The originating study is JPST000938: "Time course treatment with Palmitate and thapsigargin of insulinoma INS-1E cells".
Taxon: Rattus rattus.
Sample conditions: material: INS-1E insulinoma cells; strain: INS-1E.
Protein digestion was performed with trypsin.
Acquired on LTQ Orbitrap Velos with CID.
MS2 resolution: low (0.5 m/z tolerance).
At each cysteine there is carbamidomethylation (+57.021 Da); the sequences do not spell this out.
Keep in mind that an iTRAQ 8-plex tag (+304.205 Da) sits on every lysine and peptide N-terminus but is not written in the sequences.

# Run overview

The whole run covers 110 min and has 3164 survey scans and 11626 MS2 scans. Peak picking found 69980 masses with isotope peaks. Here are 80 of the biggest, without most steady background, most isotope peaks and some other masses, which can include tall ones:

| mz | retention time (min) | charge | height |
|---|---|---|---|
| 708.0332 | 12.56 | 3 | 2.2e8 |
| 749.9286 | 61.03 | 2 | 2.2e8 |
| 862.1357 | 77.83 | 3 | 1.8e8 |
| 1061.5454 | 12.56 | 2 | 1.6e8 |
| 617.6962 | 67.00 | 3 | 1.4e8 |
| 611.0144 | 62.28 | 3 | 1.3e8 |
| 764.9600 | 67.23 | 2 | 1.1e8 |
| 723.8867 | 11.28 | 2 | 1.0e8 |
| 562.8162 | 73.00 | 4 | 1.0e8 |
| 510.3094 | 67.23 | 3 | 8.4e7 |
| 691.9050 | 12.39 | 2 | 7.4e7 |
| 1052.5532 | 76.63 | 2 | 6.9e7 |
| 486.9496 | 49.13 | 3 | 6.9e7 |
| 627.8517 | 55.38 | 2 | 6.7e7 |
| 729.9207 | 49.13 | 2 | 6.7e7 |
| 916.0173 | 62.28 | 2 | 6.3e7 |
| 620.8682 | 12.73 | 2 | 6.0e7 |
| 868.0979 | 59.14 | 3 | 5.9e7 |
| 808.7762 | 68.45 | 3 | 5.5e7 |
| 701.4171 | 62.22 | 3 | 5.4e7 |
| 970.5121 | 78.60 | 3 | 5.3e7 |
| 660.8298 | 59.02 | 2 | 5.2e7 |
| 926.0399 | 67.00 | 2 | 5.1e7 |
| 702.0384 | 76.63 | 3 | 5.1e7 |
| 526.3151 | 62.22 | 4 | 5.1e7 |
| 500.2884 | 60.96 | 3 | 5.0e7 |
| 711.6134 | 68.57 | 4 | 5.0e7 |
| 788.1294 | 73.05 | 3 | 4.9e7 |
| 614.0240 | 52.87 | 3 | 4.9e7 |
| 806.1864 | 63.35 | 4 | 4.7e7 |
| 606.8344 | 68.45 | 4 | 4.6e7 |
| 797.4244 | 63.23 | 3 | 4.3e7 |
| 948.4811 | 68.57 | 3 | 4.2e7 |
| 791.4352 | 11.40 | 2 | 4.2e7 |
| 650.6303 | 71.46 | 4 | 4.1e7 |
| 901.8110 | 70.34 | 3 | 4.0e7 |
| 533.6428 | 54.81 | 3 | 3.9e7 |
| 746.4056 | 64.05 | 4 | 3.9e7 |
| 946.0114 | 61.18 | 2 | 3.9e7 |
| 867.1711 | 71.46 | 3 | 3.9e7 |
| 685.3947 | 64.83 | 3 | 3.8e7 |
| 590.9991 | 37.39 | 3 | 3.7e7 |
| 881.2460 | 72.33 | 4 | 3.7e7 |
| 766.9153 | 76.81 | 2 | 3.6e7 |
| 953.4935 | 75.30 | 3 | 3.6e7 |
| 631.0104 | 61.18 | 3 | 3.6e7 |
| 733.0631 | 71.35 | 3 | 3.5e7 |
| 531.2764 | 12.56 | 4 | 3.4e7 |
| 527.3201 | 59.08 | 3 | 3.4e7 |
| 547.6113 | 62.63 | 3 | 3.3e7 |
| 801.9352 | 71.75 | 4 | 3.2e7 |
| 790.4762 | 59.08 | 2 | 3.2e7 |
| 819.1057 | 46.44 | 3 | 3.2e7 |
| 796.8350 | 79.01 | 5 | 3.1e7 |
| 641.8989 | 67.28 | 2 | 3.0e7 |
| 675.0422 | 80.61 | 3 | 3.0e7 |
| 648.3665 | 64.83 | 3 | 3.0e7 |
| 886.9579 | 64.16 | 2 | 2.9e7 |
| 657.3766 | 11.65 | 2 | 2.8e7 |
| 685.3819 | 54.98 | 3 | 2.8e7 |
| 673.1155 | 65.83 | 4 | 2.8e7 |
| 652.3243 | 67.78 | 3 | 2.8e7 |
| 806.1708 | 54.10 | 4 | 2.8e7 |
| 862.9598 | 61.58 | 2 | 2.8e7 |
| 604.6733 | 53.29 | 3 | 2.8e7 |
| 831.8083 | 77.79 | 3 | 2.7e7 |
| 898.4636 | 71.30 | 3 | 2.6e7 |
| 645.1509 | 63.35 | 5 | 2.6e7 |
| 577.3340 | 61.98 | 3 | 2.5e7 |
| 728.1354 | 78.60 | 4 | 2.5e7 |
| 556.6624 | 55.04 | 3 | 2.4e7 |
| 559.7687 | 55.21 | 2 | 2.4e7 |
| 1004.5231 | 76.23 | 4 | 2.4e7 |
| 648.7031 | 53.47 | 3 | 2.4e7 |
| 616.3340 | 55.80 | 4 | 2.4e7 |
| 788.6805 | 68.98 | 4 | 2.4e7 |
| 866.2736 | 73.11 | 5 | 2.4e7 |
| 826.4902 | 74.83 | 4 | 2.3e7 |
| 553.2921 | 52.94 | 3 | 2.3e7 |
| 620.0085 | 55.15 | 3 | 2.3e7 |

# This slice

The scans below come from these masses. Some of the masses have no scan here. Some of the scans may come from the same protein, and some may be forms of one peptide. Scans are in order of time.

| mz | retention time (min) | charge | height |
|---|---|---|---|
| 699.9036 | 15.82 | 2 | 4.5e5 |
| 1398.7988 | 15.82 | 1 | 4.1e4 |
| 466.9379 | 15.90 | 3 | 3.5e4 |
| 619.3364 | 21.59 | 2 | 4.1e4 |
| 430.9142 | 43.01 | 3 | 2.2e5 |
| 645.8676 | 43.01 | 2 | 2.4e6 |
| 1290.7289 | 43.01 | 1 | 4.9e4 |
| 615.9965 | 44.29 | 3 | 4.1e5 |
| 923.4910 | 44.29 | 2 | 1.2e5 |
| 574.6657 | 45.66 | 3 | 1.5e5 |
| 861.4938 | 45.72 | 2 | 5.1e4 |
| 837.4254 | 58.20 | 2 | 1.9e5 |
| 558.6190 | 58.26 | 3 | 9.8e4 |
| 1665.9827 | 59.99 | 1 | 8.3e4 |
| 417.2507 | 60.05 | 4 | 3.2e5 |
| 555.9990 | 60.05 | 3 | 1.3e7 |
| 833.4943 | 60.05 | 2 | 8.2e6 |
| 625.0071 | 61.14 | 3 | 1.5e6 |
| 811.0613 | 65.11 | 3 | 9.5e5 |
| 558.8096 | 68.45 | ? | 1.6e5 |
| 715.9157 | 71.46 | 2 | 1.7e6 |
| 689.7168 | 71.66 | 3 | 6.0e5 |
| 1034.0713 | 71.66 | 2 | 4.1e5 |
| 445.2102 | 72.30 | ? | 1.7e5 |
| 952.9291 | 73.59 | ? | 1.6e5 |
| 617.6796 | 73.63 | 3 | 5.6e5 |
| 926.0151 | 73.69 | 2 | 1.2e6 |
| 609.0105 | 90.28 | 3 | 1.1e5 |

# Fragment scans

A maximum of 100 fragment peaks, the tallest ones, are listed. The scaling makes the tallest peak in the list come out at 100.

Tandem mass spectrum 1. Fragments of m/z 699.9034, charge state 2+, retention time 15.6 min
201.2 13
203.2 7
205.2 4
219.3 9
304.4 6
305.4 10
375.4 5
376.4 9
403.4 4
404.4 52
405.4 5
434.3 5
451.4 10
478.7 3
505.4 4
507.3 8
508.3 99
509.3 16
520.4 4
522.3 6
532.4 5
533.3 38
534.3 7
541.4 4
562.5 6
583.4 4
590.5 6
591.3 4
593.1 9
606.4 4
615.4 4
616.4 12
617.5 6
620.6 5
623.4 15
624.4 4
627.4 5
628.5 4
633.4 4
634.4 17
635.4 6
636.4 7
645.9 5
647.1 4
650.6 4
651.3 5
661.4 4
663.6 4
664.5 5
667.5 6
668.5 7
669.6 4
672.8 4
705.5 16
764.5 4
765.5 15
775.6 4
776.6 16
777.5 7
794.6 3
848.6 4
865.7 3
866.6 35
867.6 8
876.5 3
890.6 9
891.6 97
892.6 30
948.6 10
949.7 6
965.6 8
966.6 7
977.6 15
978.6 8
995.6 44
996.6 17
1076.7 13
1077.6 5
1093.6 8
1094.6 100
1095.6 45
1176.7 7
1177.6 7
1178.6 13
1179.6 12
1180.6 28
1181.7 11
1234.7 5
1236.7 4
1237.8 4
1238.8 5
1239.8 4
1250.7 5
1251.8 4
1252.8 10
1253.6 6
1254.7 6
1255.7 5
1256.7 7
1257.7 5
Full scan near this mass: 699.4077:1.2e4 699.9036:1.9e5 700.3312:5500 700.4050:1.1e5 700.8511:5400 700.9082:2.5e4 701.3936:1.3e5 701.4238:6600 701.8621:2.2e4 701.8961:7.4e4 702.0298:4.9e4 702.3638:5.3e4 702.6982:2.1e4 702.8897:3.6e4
Annotated peaks: 451.4: y1 +K; 508.3: y2 +G; 623.4: y3 +D; 765.5: y5 +AA; 866.6: y6 +T; 995.6: y7 +E; 404.4: b1 +V; 533.3: b2 +E; 634.4: b3 +T; 705.5: b4 +A; 776.6: b5 +A; 891.6: b6 +D; 948.6: b7 +G; 848.6: y6-18; 977.6: y7-18; 616.4: b3-18; 376.4: a1; 505.4: a2; 405.4: b1 M+1; 509.3: y2 M+1; 534.3: b2 M+1; 617.5: b3-18 M+1; 624.4: y3 M+1; 635.4: b3 M+1; 777.5: b5 M+1; 867.6: y6 M+1; 892.6: b6 M+1; 949.7: b7 M+1; 978.6: y7-18 M+1; 996.6: y7 M+1
Best hit: VETAADGK - 99%
From: General transcription factor IIE subunit 1 (Gtf2e1, A6IR94, Rattus norvegicus)

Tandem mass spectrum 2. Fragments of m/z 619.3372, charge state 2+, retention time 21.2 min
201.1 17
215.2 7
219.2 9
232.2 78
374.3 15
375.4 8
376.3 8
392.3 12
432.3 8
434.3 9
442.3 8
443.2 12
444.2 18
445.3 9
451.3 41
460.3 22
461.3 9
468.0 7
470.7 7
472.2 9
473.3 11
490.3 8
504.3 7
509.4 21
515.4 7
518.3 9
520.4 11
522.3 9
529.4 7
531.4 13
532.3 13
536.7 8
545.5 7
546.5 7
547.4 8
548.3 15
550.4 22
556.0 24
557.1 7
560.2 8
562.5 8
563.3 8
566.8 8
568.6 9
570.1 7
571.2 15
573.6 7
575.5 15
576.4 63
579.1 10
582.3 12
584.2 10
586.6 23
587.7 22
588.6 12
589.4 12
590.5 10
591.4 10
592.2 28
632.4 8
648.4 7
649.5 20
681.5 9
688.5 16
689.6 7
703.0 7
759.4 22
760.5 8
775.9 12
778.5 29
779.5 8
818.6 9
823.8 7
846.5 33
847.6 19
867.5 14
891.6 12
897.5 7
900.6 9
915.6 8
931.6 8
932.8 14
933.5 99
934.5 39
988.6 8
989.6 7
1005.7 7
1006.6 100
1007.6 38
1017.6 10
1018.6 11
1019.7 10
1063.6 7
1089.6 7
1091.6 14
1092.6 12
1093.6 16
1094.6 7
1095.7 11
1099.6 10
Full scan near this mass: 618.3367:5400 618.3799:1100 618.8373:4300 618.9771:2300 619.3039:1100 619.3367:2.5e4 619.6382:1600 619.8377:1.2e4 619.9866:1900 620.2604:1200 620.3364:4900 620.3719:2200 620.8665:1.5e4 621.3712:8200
Annotated peaks: 232.2: y2 +GR; 460.3: y4 +LD; 589.4: y5 +E; 688.5: y6 +V; 759.4: y7 +A; 846.5: y8 +S; 392.3: b1 +S; 550.4: b3 +SA; 649.5: b4 +V; 778.5: b5 +E; 891.6: b6 +L; 1006.6: b7 +D; 1063.6: b8 +G; 215.2: y2-17; 442.3: y4-18; 532.3: b3-18; 988.6: b7-18; 451.3: a2; 689.6: y6 M+1; 760.5: y7 M+1; 779.5: b5 M+1; 847.6: y8 M+1; 1007.6: b7 M+1
Best hit: SSAVELDGR - 99%
From: Multiple PDZ domain protein (Mpdz, O55164, Rattus norvegicus)

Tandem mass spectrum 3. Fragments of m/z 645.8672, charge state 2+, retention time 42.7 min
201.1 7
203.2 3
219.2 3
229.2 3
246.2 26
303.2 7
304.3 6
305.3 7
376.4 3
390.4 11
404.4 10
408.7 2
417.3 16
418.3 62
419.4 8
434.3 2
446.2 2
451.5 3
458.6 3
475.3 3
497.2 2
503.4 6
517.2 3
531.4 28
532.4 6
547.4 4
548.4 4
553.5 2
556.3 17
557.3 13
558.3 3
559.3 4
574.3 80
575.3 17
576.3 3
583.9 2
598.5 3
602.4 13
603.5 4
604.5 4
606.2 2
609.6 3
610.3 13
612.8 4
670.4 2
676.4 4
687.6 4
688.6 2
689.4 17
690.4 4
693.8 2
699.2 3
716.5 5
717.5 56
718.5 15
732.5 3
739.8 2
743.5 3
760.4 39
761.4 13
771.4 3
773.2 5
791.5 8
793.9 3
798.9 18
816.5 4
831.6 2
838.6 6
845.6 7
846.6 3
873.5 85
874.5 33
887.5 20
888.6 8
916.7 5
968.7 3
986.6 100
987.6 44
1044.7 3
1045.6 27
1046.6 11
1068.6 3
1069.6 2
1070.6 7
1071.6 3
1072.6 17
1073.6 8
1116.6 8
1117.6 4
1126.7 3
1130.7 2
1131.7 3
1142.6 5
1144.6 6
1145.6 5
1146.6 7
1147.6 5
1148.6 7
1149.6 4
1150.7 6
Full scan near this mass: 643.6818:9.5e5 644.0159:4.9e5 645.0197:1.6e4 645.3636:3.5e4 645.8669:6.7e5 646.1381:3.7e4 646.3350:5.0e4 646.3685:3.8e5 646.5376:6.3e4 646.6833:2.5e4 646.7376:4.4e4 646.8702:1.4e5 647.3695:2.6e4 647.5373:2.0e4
Annotated peaks: 246.2: y2 +AR; 446.2: y4 +AE; 574.3: y5 +Q; 689.4: y6 +D; 760.4: y7 +A; 873.5: y8 +L; 418.3: b1 +L; 531.4: b2 +L; 602.4: b3 +A; 717.5: b4 +D; 845.6: b5 +Q; 916.7: b6 +A; 1045.6: b7 +E; 1116.6: b8 +A; 229.2: y2-17; 556.3: y5-18; 390.4: a1; 503.4: a2; 419.4: b1 M+1; 532.4: b2 M+1; 575.3: y5 M+1; 603.5: b3 M+1; 690.4: y6 M+1; 718.5: b4 M+1; 761.4: y7 M+1; 846.6: b5 M+1; 874.5: y8 M+1; 1046.6: b7 M+1; 1117.6: b8 M+1
Best hit: LLADQAEAR - 99%
From: Large ribosomal subunit protein eL19 (Rpl19, P84100, Rattus norvegicus)

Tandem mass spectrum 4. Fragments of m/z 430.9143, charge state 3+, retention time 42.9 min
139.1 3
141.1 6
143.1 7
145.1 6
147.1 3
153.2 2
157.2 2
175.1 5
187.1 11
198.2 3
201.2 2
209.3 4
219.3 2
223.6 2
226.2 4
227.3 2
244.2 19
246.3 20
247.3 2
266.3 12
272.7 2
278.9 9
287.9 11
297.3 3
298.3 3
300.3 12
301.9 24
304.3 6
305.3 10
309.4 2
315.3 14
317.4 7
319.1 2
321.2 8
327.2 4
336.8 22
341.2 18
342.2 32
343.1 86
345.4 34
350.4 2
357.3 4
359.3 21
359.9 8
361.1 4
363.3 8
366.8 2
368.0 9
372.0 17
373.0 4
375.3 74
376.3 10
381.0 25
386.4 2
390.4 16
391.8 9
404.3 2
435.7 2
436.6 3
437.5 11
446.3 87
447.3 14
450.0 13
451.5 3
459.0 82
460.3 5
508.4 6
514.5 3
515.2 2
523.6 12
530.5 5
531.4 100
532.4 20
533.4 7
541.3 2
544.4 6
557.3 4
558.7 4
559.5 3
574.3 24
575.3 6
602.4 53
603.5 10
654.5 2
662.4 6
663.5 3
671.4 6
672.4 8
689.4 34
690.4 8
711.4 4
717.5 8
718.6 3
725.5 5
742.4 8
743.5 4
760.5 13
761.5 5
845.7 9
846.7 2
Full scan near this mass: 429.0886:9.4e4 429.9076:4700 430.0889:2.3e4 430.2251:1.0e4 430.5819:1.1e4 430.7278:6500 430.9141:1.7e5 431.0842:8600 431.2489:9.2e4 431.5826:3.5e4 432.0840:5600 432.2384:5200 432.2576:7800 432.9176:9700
Same neutral mass as scan 3, in a different charge state and at about the same time. The peaks in common include scan 3's b3, b4, b5, y2, y4, y5, y6 and y7.
Annotated peaks: 175.1: y1 +R; 246.3: y2 +A; 375.3: y3 +E; 446.3: y4 +A; 574.3: y5 +Q; 287.9: y5^2; 689.4: y6 +D; 345.4: y6^2; 760.5: y7 +A; 381.0: y7^2; 437.5: y8^2 +L; 531.4: b2 +LL; 602.4: b3 +A; 717.5: b4 +D; 359.3: b4^2; 845.7: b5 +Q; 459.0: b6^2 +A; 523.6: b7^2 +E; 157.2: y1-18; 357.3: y3-18; 278.9: y5-18^2; 672.4: y6-17; 742.4: y7-18; 450.0: b6-18^2; 390.4: a1; 376.3: y3 M+1; 447.3: y4 M+1; 532.4: b2 M+1; 575.3: y5 M+1; 603.5: b3 M+1; 690.4: y6 M+1; 718.6: b4 M+1; 743.5: y7-18 M+1; 761.5: y7 M+1; 846.7: b5 M+1
Best hit: LLADQAEAR - 99%
From: Large ribosomal subunit protein eL19 (Rpl19, P84100, Rattus norvegicus)

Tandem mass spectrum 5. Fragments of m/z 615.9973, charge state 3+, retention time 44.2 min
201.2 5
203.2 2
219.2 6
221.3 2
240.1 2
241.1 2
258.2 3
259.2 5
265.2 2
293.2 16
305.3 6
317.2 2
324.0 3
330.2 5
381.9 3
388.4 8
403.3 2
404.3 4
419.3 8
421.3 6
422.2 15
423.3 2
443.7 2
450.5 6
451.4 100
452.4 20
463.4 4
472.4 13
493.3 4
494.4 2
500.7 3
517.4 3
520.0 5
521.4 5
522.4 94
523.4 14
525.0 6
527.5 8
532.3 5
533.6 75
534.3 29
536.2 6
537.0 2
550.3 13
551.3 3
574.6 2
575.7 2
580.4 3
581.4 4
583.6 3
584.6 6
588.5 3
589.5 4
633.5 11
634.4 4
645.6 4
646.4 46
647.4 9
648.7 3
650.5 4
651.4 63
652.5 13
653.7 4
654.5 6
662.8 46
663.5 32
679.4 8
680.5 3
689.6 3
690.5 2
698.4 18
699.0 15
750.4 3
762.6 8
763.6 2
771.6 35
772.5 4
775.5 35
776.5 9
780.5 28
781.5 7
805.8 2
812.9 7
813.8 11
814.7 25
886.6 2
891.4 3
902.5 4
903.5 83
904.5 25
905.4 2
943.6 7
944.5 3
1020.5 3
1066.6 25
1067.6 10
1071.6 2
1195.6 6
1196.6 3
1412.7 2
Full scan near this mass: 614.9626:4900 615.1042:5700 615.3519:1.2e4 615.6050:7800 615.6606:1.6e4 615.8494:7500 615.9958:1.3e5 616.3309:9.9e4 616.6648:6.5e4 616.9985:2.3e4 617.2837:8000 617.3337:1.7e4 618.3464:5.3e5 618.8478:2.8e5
Annotated peaks: 451.4: y1 +K; 522.4: y2 +A; 651.4: y3 +E; 780.5: y4 +E; 943.6: y5 +Y; 472.4: y5^2; 1071.6: y6 +Q; 419.3: b1 +N; 646.4: b3 +NI; 775.5: b4 +E; 388.4: b4^2; 903.5: b5 +Q; 1066.6: b6 +Y; 533.6: b6^2; 1195.6: b7 +E; 662.8: b8^2 +E; 698.4: b9^2 +A; 633.5: y3-18; 762.6: y4-18; 527.5: y6-18^2; 523.4: y2 M+1; 647.4: b3 M+1; 652.5: y3 M+1; 763.6: y4-18 M+1; 776.5: b4 M+1; 781.5: y4 M+1; 904.5: b5 M+1; 944.5: y5 M+1; 1067.6: b6 M+1; 1196.6: b7 M+1
Best hit: NNIEQYEEAK - 99%
From: Sterile alpha motif domain containing 9 (Samd9, A0A0G2JVW6, Rattus norvegicus)

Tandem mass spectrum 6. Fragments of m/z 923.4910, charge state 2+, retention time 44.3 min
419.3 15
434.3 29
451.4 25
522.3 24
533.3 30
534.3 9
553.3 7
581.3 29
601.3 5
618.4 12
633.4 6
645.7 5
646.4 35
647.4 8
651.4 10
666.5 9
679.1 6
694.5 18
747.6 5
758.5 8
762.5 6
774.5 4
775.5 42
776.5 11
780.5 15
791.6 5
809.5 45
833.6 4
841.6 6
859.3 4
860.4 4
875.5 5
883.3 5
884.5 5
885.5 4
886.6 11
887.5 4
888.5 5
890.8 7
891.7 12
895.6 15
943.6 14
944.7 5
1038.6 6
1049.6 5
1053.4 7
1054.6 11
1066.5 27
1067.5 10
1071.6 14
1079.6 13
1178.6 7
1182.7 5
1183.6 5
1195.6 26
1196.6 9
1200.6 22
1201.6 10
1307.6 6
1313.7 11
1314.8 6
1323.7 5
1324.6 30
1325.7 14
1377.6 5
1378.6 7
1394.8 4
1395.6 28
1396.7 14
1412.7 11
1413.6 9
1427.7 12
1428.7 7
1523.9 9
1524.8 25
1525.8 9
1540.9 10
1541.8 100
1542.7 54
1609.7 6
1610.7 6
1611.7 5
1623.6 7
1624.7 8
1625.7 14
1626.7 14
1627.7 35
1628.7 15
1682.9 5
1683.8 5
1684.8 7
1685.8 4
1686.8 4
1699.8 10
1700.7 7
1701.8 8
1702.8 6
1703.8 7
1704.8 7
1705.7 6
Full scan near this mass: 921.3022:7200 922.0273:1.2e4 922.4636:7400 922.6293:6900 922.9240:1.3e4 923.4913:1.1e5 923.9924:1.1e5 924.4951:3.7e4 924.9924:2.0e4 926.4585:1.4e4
Same neutral mass as scan 5, in a different charge state and at about the same time. Recurring here: that scan's b6, b7, y1, y2, y3, y4, y5 and y6.
Annotated peaks: 451.4: y1 +K; 522.3: y2 +A; 651.4: y3 +E; 780.5: y4 +E; 943.6: y5 +Y; 1071.6: y6 +Q; 1200.6: y7 +E; 1313.7: y8 +I; 1427.7: y9 +N; 419.3: b1 +N; 533.3: b2 +N; 646.4: b3 +I; 775.5: b4 +E; 1066.5: b6 +QY; 1195.6: b7 +E; 1324.6: b8 +E; 1395.6: b9 +A; 434.3: y1-17; 633.4: y3-18; 762.5: y4-18; 1054.6: y6-17; 1182.7: y7-18; 758.5: b4-17; 886.6: b5-17; 1049.6: b6-17; 1178.6: b7-17; 1307.6: b8-17; 1378.6: b9-17; 618.4: a3; 747.6: a4; 1038.6: a6; 534.3: b2 M+1; 647.4: b3 M+1; 776.5: b4 M+1; 887.5: b5-17 M+1; 944.7: y5 M+1; 1067.5: b6 M+1; 1196.6: b7 M+1; 1201.6: y7 M+1; 1314.8: y8 M+1; 1325.7: b8 M+1; 1396.7: b9 M+1; 1428.7: y9 M+1
Best hit: NNIEQYEEAK - 99%
From: Sterile alpha motif domain containing 9 (Samd9, A0A0G2JVW6, Rattus norvegicus)

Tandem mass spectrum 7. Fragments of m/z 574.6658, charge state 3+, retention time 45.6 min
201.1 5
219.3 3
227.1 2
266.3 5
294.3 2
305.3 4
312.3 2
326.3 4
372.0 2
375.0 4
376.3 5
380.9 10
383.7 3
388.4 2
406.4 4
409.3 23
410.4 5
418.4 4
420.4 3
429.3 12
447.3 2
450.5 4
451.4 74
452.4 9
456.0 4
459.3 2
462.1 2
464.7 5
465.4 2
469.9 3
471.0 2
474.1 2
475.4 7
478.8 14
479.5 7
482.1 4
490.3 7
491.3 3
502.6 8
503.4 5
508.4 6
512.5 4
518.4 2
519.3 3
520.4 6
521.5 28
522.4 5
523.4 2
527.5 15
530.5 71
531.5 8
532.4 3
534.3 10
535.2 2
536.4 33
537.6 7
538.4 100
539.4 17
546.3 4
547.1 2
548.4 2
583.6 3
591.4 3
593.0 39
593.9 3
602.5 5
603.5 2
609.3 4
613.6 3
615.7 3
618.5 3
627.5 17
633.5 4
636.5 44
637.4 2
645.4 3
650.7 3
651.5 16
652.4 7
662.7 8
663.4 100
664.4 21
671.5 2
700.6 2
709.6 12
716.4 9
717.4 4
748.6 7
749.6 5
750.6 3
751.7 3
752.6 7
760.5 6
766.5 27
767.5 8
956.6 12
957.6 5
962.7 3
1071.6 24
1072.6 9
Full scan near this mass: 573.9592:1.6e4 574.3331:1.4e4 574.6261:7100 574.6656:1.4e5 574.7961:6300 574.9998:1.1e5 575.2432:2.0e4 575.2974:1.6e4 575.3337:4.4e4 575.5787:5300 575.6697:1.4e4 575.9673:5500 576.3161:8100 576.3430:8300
Annotated peaks: 451.4: y1 +K; 538.4: y2 +S; 651.5: y3 +L; 766.5: y4 +D; 962.7: y6 +PV; 530.5: y7^2 +P; 406.4: b1 +T; 534.3: b2 +Q; 663.4: b3 +E; 760.5: b4 +P; 380.9: b4^2; 429.3: b5^2 +P; 956.6: b6 +V; 478.8: b6^2; 1071.6: b7 +D; 536.4: b7^2; 593.0: b8^2 +L; 636.5: b9^2 +S; 520.4: y2-18; 633.5: y3-18; 748.6: y4-18; 645.4: b3-18; 527.5: b7-18^2; 627.5: b9-18^2; 521.5: y7-18^2 or y2-17; 452.4: y1 M+1; 535.2: b2 M+1; 539.4: y2 M+1; 652.4: y3 M+1; 664.4: b3 M+1; 767.5: y4 M+1; 957.6: b6 M+1; 1072.6: b7 M+1
Best hit: TQEPPVDLSK - 99%
From: Myosin light chain 6B like 1 (Myl6bl1, M0RDP3, Rattus norvegicus)

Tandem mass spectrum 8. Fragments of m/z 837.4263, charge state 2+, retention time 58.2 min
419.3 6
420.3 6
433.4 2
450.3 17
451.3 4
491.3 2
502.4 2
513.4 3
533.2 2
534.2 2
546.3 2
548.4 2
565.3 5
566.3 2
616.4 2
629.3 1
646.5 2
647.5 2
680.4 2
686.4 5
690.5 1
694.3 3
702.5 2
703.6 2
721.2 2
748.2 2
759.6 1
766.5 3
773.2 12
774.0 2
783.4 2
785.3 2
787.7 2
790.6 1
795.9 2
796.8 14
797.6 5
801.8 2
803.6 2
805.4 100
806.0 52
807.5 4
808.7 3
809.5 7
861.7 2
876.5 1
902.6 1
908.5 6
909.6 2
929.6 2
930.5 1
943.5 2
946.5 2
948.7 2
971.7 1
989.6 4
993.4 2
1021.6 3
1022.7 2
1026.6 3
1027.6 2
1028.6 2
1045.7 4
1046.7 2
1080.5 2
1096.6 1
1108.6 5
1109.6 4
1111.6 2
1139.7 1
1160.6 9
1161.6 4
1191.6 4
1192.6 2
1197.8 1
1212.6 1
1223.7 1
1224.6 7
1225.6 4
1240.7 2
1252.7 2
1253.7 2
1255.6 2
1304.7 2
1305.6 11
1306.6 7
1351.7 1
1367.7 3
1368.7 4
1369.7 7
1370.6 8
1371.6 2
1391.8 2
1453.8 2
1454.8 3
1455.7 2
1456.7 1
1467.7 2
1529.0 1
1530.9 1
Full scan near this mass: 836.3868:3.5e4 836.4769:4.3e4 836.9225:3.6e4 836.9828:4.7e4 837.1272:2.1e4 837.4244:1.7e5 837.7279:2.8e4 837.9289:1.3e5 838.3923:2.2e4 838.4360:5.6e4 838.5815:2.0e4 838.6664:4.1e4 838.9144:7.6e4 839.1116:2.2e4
Annotated peaks: 450.3: y3 +FQR; 565.3: y4 +D; 694.3: y5 +E; 807.5: y6 +L; 908.5: y7 +T; 1021.6: y8 +L; 1108.6: y9 +S; 419.3: b1 +N; 766.5: b4 +M[Oxidation]SL; 1109.6: b7 +TLE; 1224.6: b8 +D; 451.3: y3 M+1; 909.6: y7 M+1; 1022.7: y8 M+1; 1225.6: b8 M+1
Best hit: NM[Oxidation]SLTLEDFQR - 90%
From: Ankyrin repeat domain containing 50 (Ankrd50, F1LWB9, Rattus norvegicus)

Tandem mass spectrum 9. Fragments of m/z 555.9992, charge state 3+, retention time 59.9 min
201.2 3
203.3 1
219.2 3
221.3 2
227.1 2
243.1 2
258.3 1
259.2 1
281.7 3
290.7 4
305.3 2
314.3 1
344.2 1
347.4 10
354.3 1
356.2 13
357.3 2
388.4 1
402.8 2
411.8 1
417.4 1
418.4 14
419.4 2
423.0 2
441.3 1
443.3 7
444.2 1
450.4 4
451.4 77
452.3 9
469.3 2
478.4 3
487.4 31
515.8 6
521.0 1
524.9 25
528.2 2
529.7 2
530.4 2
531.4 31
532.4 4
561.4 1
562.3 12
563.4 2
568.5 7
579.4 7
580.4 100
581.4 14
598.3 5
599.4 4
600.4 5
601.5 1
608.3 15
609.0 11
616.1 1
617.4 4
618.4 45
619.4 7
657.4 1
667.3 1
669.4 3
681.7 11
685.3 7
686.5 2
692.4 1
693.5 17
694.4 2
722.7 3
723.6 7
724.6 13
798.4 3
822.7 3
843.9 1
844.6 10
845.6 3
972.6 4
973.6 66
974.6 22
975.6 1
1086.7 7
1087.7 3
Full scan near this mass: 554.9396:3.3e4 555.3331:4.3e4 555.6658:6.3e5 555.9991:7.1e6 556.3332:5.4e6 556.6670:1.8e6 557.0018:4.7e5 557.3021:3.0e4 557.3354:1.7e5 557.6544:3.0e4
Annotated peaks: 451.4: y1 +K; 580.4: y2 +E; 290.7: y2^2; 693.5: y3 +I; 347.4: y3^2; 822.7: y4 +E; 524.9: y6^2 +PE; 568.5: y7^2 +S; 418.4: b1 +I; 531.4: b2 +L; 618.4: b3 +S; 844.6: b5 +PE; 423.0: b5^2; 973.6: b6 +E; 487.4: b6^2; 1086.7: b7 +I; 608.3: b8^2 +E; 562.3: y2-18; 515.8: y6-18^2; 600.4: b3-18; 478.4: b6-18^2; 419.4: b1 M+1; 452.3: y1 M+1; 532.4: b2 M+1; 581.4: y2 M+1; 601.5: b3-18 M+1; 619.4: b3 M+1; 694.4: y3 M+1; 845.6: b5 M+1; 974.6: b6 M+1; 1087.7: b7 M+1
Best hit: ILSPEEIEK - 99%
From: Proteasome subunit alpha type-7 (Psma7, P48004, Rattus norvegicus)

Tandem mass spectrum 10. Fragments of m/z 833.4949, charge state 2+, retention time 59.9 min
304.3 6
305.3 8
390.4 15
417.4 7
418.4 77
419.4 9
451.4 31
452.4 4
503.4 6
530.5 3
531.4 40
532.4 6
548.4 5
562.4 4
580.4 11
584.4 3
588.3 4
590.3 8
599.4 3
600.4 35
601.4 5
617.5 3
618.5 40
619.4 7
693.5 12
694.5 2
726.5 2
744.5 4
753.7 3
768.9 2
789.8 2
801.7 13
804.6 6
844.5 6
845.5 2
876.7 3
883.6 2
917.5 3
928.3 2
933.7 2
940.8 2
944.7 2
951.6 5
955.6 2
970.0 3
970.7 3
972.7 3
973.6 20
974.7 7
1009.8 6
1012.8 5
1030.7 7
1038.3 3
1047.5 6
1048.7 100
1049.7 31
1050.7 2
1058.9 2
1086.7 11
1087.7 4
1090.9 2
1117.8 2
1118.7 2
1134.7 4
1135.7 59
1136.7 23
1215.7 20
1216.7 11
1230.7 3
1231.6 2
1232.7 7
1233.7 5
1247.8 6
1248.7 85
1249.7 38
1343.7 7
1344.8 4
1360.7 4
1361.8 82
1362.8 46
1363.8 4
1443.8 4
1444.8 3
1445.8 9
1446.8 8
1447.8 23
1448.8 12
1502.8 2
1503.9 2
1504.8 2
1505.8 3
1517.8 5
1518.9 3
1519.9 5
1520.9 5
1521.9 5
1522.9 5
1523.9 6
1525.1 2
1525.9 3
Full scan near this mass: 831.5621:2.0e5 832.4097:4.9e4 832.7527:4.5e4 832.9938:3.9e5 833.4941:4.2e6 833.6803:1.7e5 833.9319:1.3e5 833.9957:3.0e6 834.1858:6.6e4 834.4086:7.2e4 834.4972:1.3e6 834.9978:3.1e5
The same neutral mass as scan 9, in a different charge state and at about the same time. The peaks in common include scan 9's b2, b3, b5, b6, b7, y1, y2 and y3.
Annotated peaks: 451.4: y1 +K; 580.4: y2 +E; 693.5: y3 +I; 951.6: y5 +EE; 1048.7: y6 +P; 1135.7: y7 +S; 1248.7: y8 +L; 418.4: b1 +I; 531.4: b2 +L; 618.5: b3 +S; 844.5: b5 +PE; 973.6: b6 +E; 1086.7: b7 +I; 1215.7: b8 +E; 562.4: y2-18; 804.6: y4-18; 1030.7: y6-18; 1230.7: y8-18; 600.4: b3-18; 955.6: b6-18; 390.4: a1; 503.4: a2; 419.4: b1 M+1; 452.4: y1 M+1; 532.4: b2 M+1; 601.4: b3-18 M+1; 619.4: b3 M+1; 694.5: y3 M+1; 845.5: b5 M+1; 974.7: b6 M+1; 1049.7: y6 M+1; 1087.7: b7 M+1; 1136.7: y7 M+1; 1216.7: b8 M+1; 1231.6: y8-18 M+1; 1249.7: y8 M+1
Best hit: ILSPEEIEK - 99%
From: Proteasome subunit alpha type-7 (Psma7, P48004, Rattus norvegicus)

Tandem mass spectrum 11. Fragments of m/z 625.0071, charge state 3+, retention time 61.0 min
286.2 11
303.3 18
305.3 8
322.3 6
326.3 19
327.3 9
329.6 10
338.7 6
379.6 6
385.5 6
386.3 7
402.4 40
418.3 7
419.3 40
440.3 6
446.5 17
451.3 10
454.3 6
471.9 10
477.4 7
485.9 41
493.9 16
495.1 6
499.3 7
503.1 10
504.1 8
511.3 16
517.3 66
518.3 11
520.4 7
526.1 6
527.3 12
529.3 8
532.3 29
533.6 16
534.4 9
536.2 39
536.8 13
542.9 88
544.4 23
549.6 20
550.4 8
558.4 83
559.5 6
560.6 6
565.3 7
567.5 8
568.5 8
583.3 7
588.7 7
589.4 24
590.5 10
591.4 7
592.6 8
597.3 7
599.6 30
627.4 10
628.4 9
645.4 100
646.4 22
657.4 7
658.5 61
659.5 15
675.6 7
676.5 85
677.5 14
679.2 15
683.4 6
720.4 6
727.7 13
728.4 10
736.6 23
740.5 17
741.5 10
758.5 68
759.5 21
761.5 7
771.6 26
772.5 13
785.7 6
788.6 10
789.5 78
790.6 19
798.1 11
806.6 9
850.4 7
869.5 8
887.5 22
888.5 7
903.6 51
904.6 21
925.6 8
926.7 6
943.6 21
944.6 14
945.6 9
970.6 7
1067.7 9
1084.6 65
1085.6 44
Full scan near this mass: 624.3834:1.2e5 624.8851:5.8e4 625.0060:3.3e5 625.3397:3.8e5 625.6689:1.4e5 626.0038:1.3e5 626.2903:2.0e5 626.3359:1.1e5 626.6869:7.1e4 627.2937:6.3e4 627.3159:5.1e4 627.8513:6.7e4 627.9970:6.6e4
Annotated peaks: 303.3: y2 +QR; 402.4: y3 +V; 517.3: y4 +D; 645.4: y5 +Q; 758.5: y6 +L; 887.5: y7 +E; 970.6: y8 +T[Dehydrated]; 485.9: y8^2; 1084.6: y9 +N; 542.9: y9^2; 599.6: y10^2 +I; 419.3: b1 +N; 589.4: b3 +LG; 676.5: b4 +S; 789.5: b5 +I; 903.6: b6 +N; 493.9: b7^2 +T[Dehydrated]; 558.4: b8^2 +E; 679.2: b10^2 +LQ; 736.6: b11^2 +D; 286.2: y2-17; 499.3: y4-18; 627.4: y5-18; 740.5: y6-18; 869.5: y7-18; 658.5: b4-18; 761.5: a5; 518.3: y4 M+1; 590.5: b3 M+1; 646.4: y5 M+1; 659.5: b4-18 M+1; 677.5: b4 M+1; 741.5: y6-18 M+1; 759.5: y6 M+1; 790.6: b5 M+1; 888.5: y7 M+1; 904.6: b6 M+1; 1085.6: y9 M+1
Best hit: NLGSINT[Dehydrated]ELQDVQR - 90%
From: Vesicle-trafficking protein SEC22b (Sec22b, Q4KM74, Rattus norvegicus)

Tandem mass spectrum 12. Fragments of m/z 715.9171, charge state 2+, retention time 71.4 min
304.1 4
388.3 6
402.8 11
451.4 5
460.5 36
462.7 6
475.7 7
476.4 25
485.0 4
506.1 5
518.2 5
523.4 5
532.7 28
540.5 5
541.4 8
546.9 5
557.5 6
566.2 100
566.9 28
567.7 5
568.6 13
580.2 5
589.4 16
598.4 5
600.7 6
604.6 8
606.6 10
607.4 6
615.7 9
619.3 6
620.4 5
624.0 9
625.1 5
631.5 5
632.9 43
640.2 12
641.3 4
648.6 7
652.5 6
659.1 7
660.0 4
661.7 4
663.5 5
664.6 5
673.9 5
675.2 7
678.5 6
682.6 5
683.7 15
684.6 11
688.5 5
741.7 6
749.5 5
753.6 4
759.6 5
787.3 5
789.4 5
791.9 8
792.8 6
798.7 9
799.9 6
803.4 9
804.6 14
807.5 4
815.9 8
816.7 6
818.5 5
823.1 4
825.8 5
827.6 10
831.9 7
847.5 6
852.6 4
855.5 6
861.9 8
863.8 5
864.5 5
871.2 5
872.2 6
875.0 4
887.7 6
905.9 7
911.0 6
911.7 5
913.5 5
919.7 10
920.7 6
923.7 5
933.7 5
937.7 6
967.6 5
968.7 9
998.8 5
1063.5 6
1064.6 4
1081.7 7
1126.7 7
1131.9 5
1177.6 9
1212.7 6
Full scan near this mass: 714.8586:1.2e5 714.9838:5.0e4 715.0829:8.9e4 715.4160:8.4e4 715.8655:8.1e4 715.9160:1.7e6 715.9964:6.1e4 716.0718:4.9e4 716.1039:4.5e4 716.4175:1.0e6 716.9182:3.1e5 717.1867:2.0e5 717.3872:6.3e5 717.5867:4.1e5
Annotated peaks: no ion series assigned
Best hit: unknown

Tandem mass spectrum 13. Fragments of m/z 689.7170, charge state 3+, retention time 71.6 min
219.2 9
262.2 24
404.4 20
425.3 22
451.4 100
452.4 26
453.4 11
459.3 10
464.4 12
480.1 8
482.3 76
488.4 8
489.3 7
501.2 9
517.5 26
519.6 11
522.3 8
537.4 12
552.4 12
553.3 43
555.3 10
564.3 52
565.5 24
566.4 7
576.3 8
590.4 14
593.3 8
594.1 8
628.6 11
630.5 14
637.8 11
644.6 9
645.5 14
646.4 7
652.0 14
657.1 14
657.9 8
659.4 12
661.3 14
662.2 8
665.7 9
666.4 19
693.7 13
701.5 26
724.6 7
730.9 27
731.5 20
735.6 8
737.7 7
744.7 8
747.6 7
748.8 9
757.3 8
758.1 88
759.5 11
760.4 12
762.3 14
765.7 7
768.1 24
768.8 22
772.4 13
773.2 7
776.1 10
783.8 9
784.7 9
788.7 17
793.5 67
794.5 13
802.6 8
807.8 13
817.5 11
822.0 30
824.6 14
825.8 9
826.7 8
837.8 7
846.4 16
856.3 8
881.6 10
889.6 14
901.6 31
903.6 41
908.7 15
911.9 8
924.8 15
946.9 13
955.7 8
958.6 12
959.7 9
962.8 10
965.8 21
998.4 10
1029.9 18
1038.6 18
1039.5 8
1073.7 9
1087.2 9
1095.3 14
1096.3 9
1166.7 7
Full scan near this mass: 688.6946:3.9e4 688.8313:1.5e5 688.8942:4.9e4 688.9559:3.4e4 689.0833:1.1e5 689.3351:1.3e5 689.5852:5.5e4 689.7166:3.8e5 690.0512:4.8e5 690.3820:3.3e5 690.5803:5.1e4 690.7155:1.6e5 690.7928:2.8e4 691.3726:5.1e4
Annotated peaks: 262.2: y2 +SR; 425.3: y3 +Y; 482.3: y4 +G; 553.3: y5 +A; 666.4: y6 +L; 1038.6: y9 +DEQ; 555.3: y10^2 +A; 1166.7: y11 +G; 776.1: y15^2; 404.4: b1 +V; 517.5: b2 +I; 630.5: b3 +L; 731.5: b4 +T; 788.7: b5 +G; 901.6: b6 +I; 451.4: b6^2; 958.6: b7 +G; 1029.9: b8 +A; 637.8: b10^2 +DE; 701.5: b11^2 +Q; 758.1: b12^2 +L; 793.5: b13^2 +A; 822.0: b14^2 +G; 903.6: b15^2 +Y; 959.7: b7 M+1; 1039.5: y9 M+1
Best hit: VILTGIGADEQLAGYSR - 99%
From: Asparagine synthetase domain-containing protein 1 (Asnsd1, A6INT9, Rattus norvegicus)

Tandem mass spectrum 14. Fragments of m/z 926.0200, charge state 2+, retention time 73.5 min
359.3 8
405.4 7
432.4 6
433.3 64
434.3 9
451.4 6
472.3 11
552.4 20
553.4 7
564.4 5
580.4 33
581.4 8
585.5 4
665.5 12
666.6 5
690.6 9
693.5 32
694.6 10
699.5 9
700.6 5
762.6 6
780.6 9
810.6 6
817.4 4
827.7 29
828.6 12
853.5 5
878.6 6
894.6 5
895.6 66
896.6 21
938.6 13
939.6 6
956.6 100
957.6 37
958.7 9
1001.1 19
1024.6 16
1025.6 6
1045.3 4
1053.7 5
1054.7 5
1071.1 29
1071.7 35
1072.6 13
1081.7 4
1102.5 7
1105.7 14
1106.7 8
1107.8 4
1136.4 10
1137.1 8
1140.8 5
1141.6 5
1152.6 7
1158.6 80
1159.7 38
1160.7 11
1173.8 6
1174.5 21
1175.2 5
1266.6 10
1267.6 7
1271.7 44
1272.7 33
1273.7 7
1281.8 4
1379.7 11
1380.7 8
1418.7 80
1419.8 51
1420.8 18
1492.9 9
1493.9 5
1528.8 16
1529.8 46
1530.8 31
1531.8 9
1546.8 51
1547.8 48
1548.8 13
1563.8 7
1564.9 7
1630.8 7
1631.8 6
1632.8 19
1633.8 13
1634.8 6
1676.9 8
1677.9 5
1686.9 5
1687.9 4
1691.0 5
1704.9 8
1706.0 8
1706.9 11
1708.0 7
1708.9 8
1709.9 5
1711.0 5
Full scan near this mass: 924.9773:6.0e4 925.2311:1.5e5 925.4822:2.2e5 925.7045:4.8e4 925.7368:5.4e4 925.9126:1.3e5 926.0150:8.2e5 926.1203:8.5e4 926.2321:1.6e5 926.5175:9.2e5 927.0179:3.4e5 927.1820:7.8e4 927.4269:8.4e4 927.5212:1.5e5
Annotated peaks: 359.3: y3 +ALR; 472.3: y4 +L; 585.5: y5 +I; 699.5: y6 +N; 827.7: y7 +Q; 956.6: y8 +E; 1071.7: y9 +D; 1158.6: y10 +S; 1271.7: y11 +L; 1418.7: y12 +F; 433.3: b1 +Q; 580.4: b2 +F; 693.5: b3 +L; 780.6: b4 +S; 895.6: b5 +D; 1024.6: b6 +E; 1152.6: b7 +Q; 1266.6: b8 +N; 1379.7: b9 +I; 1492.9: b10 +L; 1563.8: b11 +A; 1676.9: b12 +L; 810.6: y7-17; 938.6: y8-18; 1053.7: y9-18; 1140.8: y10-18; 1141.6: y10-17; 762.6: b4-18; 878.6: b5-17; 405.4: a1; 552.4: a2; 665.5: a3; 434.3: b1 M+1; 581.4: b2 M+1; 694.6: b3 M+1; 700.6: y6 M+1; 828.6: y7 M+1; 896.6: b5 M+1; 957.6: y8 M+1; 1025.6: b6 M+1; 1072.6: y9 M+1; 1159.7: y10 M+1; 1267.6: b8 M+1; 1272.7: y11 M+1; 1380.7: b9 M+1; 1419.8: y12 M+1; 1493.9: b10 M+1; 1564.9: b11 M+1; 1677.9: b12 M+1
Best hit: QFLSDEQNILALR - 99%
From: Homeobox protein cut-like 1 (Cux1, P53565, Rattus norvegicus)

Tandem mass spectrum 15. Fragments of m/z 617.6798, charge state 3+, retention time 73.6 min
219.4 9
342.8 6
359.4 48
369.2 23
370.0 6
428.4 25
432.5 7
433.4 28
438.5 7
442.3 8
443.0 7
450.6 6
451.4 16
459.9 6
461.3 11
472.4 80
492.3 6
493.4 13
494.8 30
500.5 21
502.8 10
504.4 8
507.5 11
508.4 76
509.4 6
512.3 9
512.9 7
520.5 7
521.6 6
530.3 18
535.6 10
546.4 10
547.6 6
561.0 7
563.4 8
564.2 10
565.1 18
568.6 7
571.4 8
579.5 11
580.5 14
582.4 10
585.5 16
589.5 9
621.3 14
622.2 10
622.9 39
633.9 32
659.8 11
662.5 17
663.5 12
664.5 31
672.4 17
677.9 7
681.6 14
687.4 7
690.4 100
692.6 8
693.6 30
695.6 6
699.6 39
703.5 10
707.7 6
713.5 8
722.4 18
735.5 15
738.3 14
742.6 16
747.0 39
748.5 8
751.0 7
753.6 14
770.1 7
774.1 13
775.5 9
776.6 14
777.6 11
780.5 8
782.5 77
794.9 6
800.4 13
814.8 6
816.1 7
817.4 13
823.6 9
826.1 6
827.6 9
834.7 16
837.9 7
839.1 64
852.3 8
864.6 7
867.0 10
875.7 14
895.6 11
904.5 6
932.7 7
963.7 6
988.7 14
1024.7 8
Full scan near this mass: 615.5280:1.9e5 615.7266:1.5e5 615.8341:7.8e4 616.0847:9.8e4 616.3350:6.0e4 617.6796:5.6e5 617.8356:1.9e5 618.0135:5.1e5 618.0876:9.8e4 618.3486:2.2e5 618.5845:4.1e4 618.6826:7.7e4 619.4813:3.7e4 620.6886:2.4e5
Same neutral mass as scan 14, at another charge and at about the same time. Recurring here: that scan's b4, b5, b6, y3, y4, y5, y6 and y7.
Annotated peaks: 359.4: y3 +ALR; 472.4: y4 +L; 585.5: y5 +I; 699.6: y6 +N; 827.6: y7 +Q; 433.4: b1 +Q; 580.5: b2 +F; 780.5: b4 +LS; 895.6: b5 +D; 1024.7: b6 +E; 512.9: b6^2; 633.9: b8^2 +QN; 690.4: b9^2 +I; 747.0: b10^2 +L; 782.5: b11^2 +A; 839.1: b12^2 +L
Best hit: QFLSDEQNILALR - 99%
From: Homeobox protein cut-like 1 (Cux1, P53565, Rattus norvegicus)

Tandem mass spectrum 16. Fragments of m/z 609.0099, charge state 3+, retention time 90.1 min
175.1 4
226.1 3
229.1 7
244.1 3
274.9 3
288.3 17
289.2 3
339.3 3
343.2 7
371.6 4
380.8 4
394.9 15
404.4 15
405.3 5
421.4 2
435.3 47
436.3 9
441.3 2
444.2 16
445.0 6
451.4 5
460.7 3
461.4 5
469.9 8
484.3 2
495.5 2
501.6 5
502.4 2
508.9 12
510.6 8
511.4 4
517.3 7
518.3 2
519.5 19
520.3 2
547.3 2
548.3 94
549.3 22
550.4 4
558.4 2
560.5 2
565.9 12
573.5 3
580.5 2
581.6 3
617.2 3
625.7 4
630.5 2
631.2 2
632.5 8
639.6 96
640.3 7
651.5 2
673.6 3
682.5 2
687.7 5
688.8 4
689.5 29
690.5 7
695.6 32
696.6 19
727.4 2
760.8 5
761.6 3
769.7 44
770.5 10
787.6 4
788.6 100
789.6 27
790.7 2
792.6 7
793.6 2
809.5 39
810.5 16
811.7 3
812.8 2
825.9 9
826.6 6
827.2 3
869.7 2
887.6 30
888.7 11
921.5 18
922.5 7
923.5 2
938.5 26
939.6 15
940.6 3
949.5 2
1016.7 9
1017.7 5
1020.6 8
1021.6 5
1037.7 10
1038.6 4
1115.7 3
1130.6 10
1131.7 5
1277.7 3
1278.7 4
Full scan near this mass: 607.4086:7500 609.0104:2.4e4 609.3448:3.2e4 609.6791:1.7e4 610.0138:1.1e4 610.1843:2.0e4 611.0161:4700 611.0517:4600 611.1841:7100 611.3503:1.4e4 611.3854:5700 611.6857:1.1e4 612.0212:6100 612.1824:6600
Annotated peaks: 288.3: y2 +LR; 435.3: y3 +M[Oxidation]; 548.3: y4 +I; 809.5: y6 +NF; 938.5: y7 +E; 469.9: y7^2; 1037.7: y8 +V; 519.5: y8^2; 404.4: b1 +V; 517.3: b2 +L; 632.5: b3 +D; 689.5: b4 +G; 788.6: b5 +V; 394.9: b5^2; 887.6: b6 +V; 444.2: b6^2; 1016.7: b7 +E; 508.9: b7^2; 1130.6: b8 +N; 565.9: b8^2; 1277.7: b9 +F; 639.6: b9^2; 769.7: b11^2 +IM[Oxidation]; 825.9: b12^2 +L; 921.5: y7-17; 1020.6: y8-17; 695.6: y5 or b10^2; 436.3: y3 M+1; 518.3: b2 M+1; 549.3: y4 M+1; 690.5: b4 M+1; 789.6: b5 M+1; 810.5: y6 M+1; 888.7: b6 M+1; 922.5: y7-17 M+1; 939.6: y7 M+1; 1017.7: b7 M+1; 1021.6: y8-17 M+1; 1038.6: y8 M+1; 1131.7: b8 M+1
Best hit: VLDGVVENFIM[Oxidation]LR - 99%
From: Ankyrin repeat domain containing 50 (Ankrd50, F1LWB9, Rattus norvegicus)

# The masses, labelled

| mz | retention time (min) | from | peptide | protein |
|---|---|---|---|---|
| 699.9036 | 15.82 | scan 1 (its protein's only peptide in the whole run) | VETAADGK | Gtf2e1 (rests on one peptide) |
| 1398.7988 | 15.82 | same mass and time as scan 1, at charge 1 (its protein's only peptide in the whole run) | VETAADGK | Gtf2e1 (rests on one peptide) |
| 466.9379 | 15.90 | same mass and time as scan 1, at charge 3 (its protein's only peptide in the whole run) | VETAADGK | Gtf2e1 (rests on one peptide) |
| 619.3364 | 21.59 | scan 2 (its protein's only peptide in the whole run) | SSAVELDGR | Mpdz (rests on one peptide) |
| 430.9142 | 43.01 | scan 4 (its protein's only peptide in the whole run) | LLADQAEAR | Rpl19 (rests on one peptide) |
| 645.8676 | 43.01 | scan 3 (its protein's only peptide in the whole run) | LLADQAEAR | Rpl19 (rests on one peptide) |
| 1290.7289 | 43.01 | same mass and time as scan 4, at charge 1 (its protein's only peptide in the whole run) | LLADQAEAR | Rpl19 (rests on one peptide) |
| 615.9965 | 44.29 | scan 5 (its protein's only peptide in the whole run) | NNIEQYEEAK | Samd9 (rests on one peptide) |
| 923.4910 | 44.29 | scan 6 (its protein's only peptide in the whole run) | NNIEQYEEAK | Samd9 (rests on one peptide) |
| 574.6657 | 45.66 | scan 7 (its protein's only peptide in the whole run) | TQEPPVDLSK | Myl6bl1 (rests on one peptide) |
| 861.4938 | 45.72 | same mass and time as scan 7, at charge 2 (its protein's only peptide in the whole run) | TQEPPVDLSK | Myl6bl1 (rests on one peptide) |
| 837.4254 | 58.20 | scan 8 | NM[Oxidation]SLTLEDFQR | Ankrd50 |
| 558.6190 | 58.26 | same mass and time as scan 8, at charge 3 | NM[Oxidation]SLTLEDFQR | Ankrd50 |
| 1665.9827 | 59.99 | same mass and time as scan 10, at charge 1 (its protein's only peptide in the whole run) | ILSPEEIEK | Psma7 (rests on one peptide) |
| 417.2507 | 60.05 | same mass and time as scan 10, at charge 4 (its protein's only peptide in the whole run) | ILSPEEIEK | Psma7 (rests on one peptide) |
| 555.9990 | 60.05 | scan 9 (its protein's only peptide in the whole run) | ILSPEEIEK | Psma7 (rests on one peptide) |
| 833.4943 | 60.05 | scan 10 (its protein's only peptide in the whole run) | ILSPEEIEK | Psma7 (rests on one peptide) |
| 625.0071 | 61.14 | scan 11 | NLGSINT[Dehydrated]ELQDVQR | Sec22b |
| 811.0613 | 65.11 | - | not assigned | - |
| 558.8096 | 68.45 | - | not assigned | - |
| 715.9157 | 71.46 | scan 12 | not assigned | - |
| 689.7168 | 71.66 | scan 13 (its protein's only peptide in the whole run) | VILTGIGADEQLAGYSR | Asnsd1 (rests on one peptide) |
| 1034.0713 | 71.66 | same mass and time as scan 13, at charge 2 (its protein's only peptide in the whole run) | VILTGIGADEQLAGYSR | Asnsd1 (rests on one peptide) |
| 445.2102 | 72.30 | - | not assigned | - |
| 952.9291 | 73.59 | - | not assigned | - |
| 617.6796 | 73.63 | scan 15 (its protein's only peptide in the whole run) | QFLSDEQNILALR | Cux1 (rests on one peptide) |
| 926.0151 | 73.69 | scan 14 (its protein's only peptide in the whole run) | QFLSDEQNILALR | Cux1 (rests on one peptide) |
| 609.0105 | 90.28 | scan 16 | VLDGVVENFIM[Oxidation]LR | Ankrd50 |

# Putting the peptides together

- Scans 8 and 16: 2 peptides of Ankyrin repeat domain containing 50 (Ankrd50, F1LWB9, Rattus norvegicus). These scans cover residues 309-321 and 377-387 of its 1427 residues.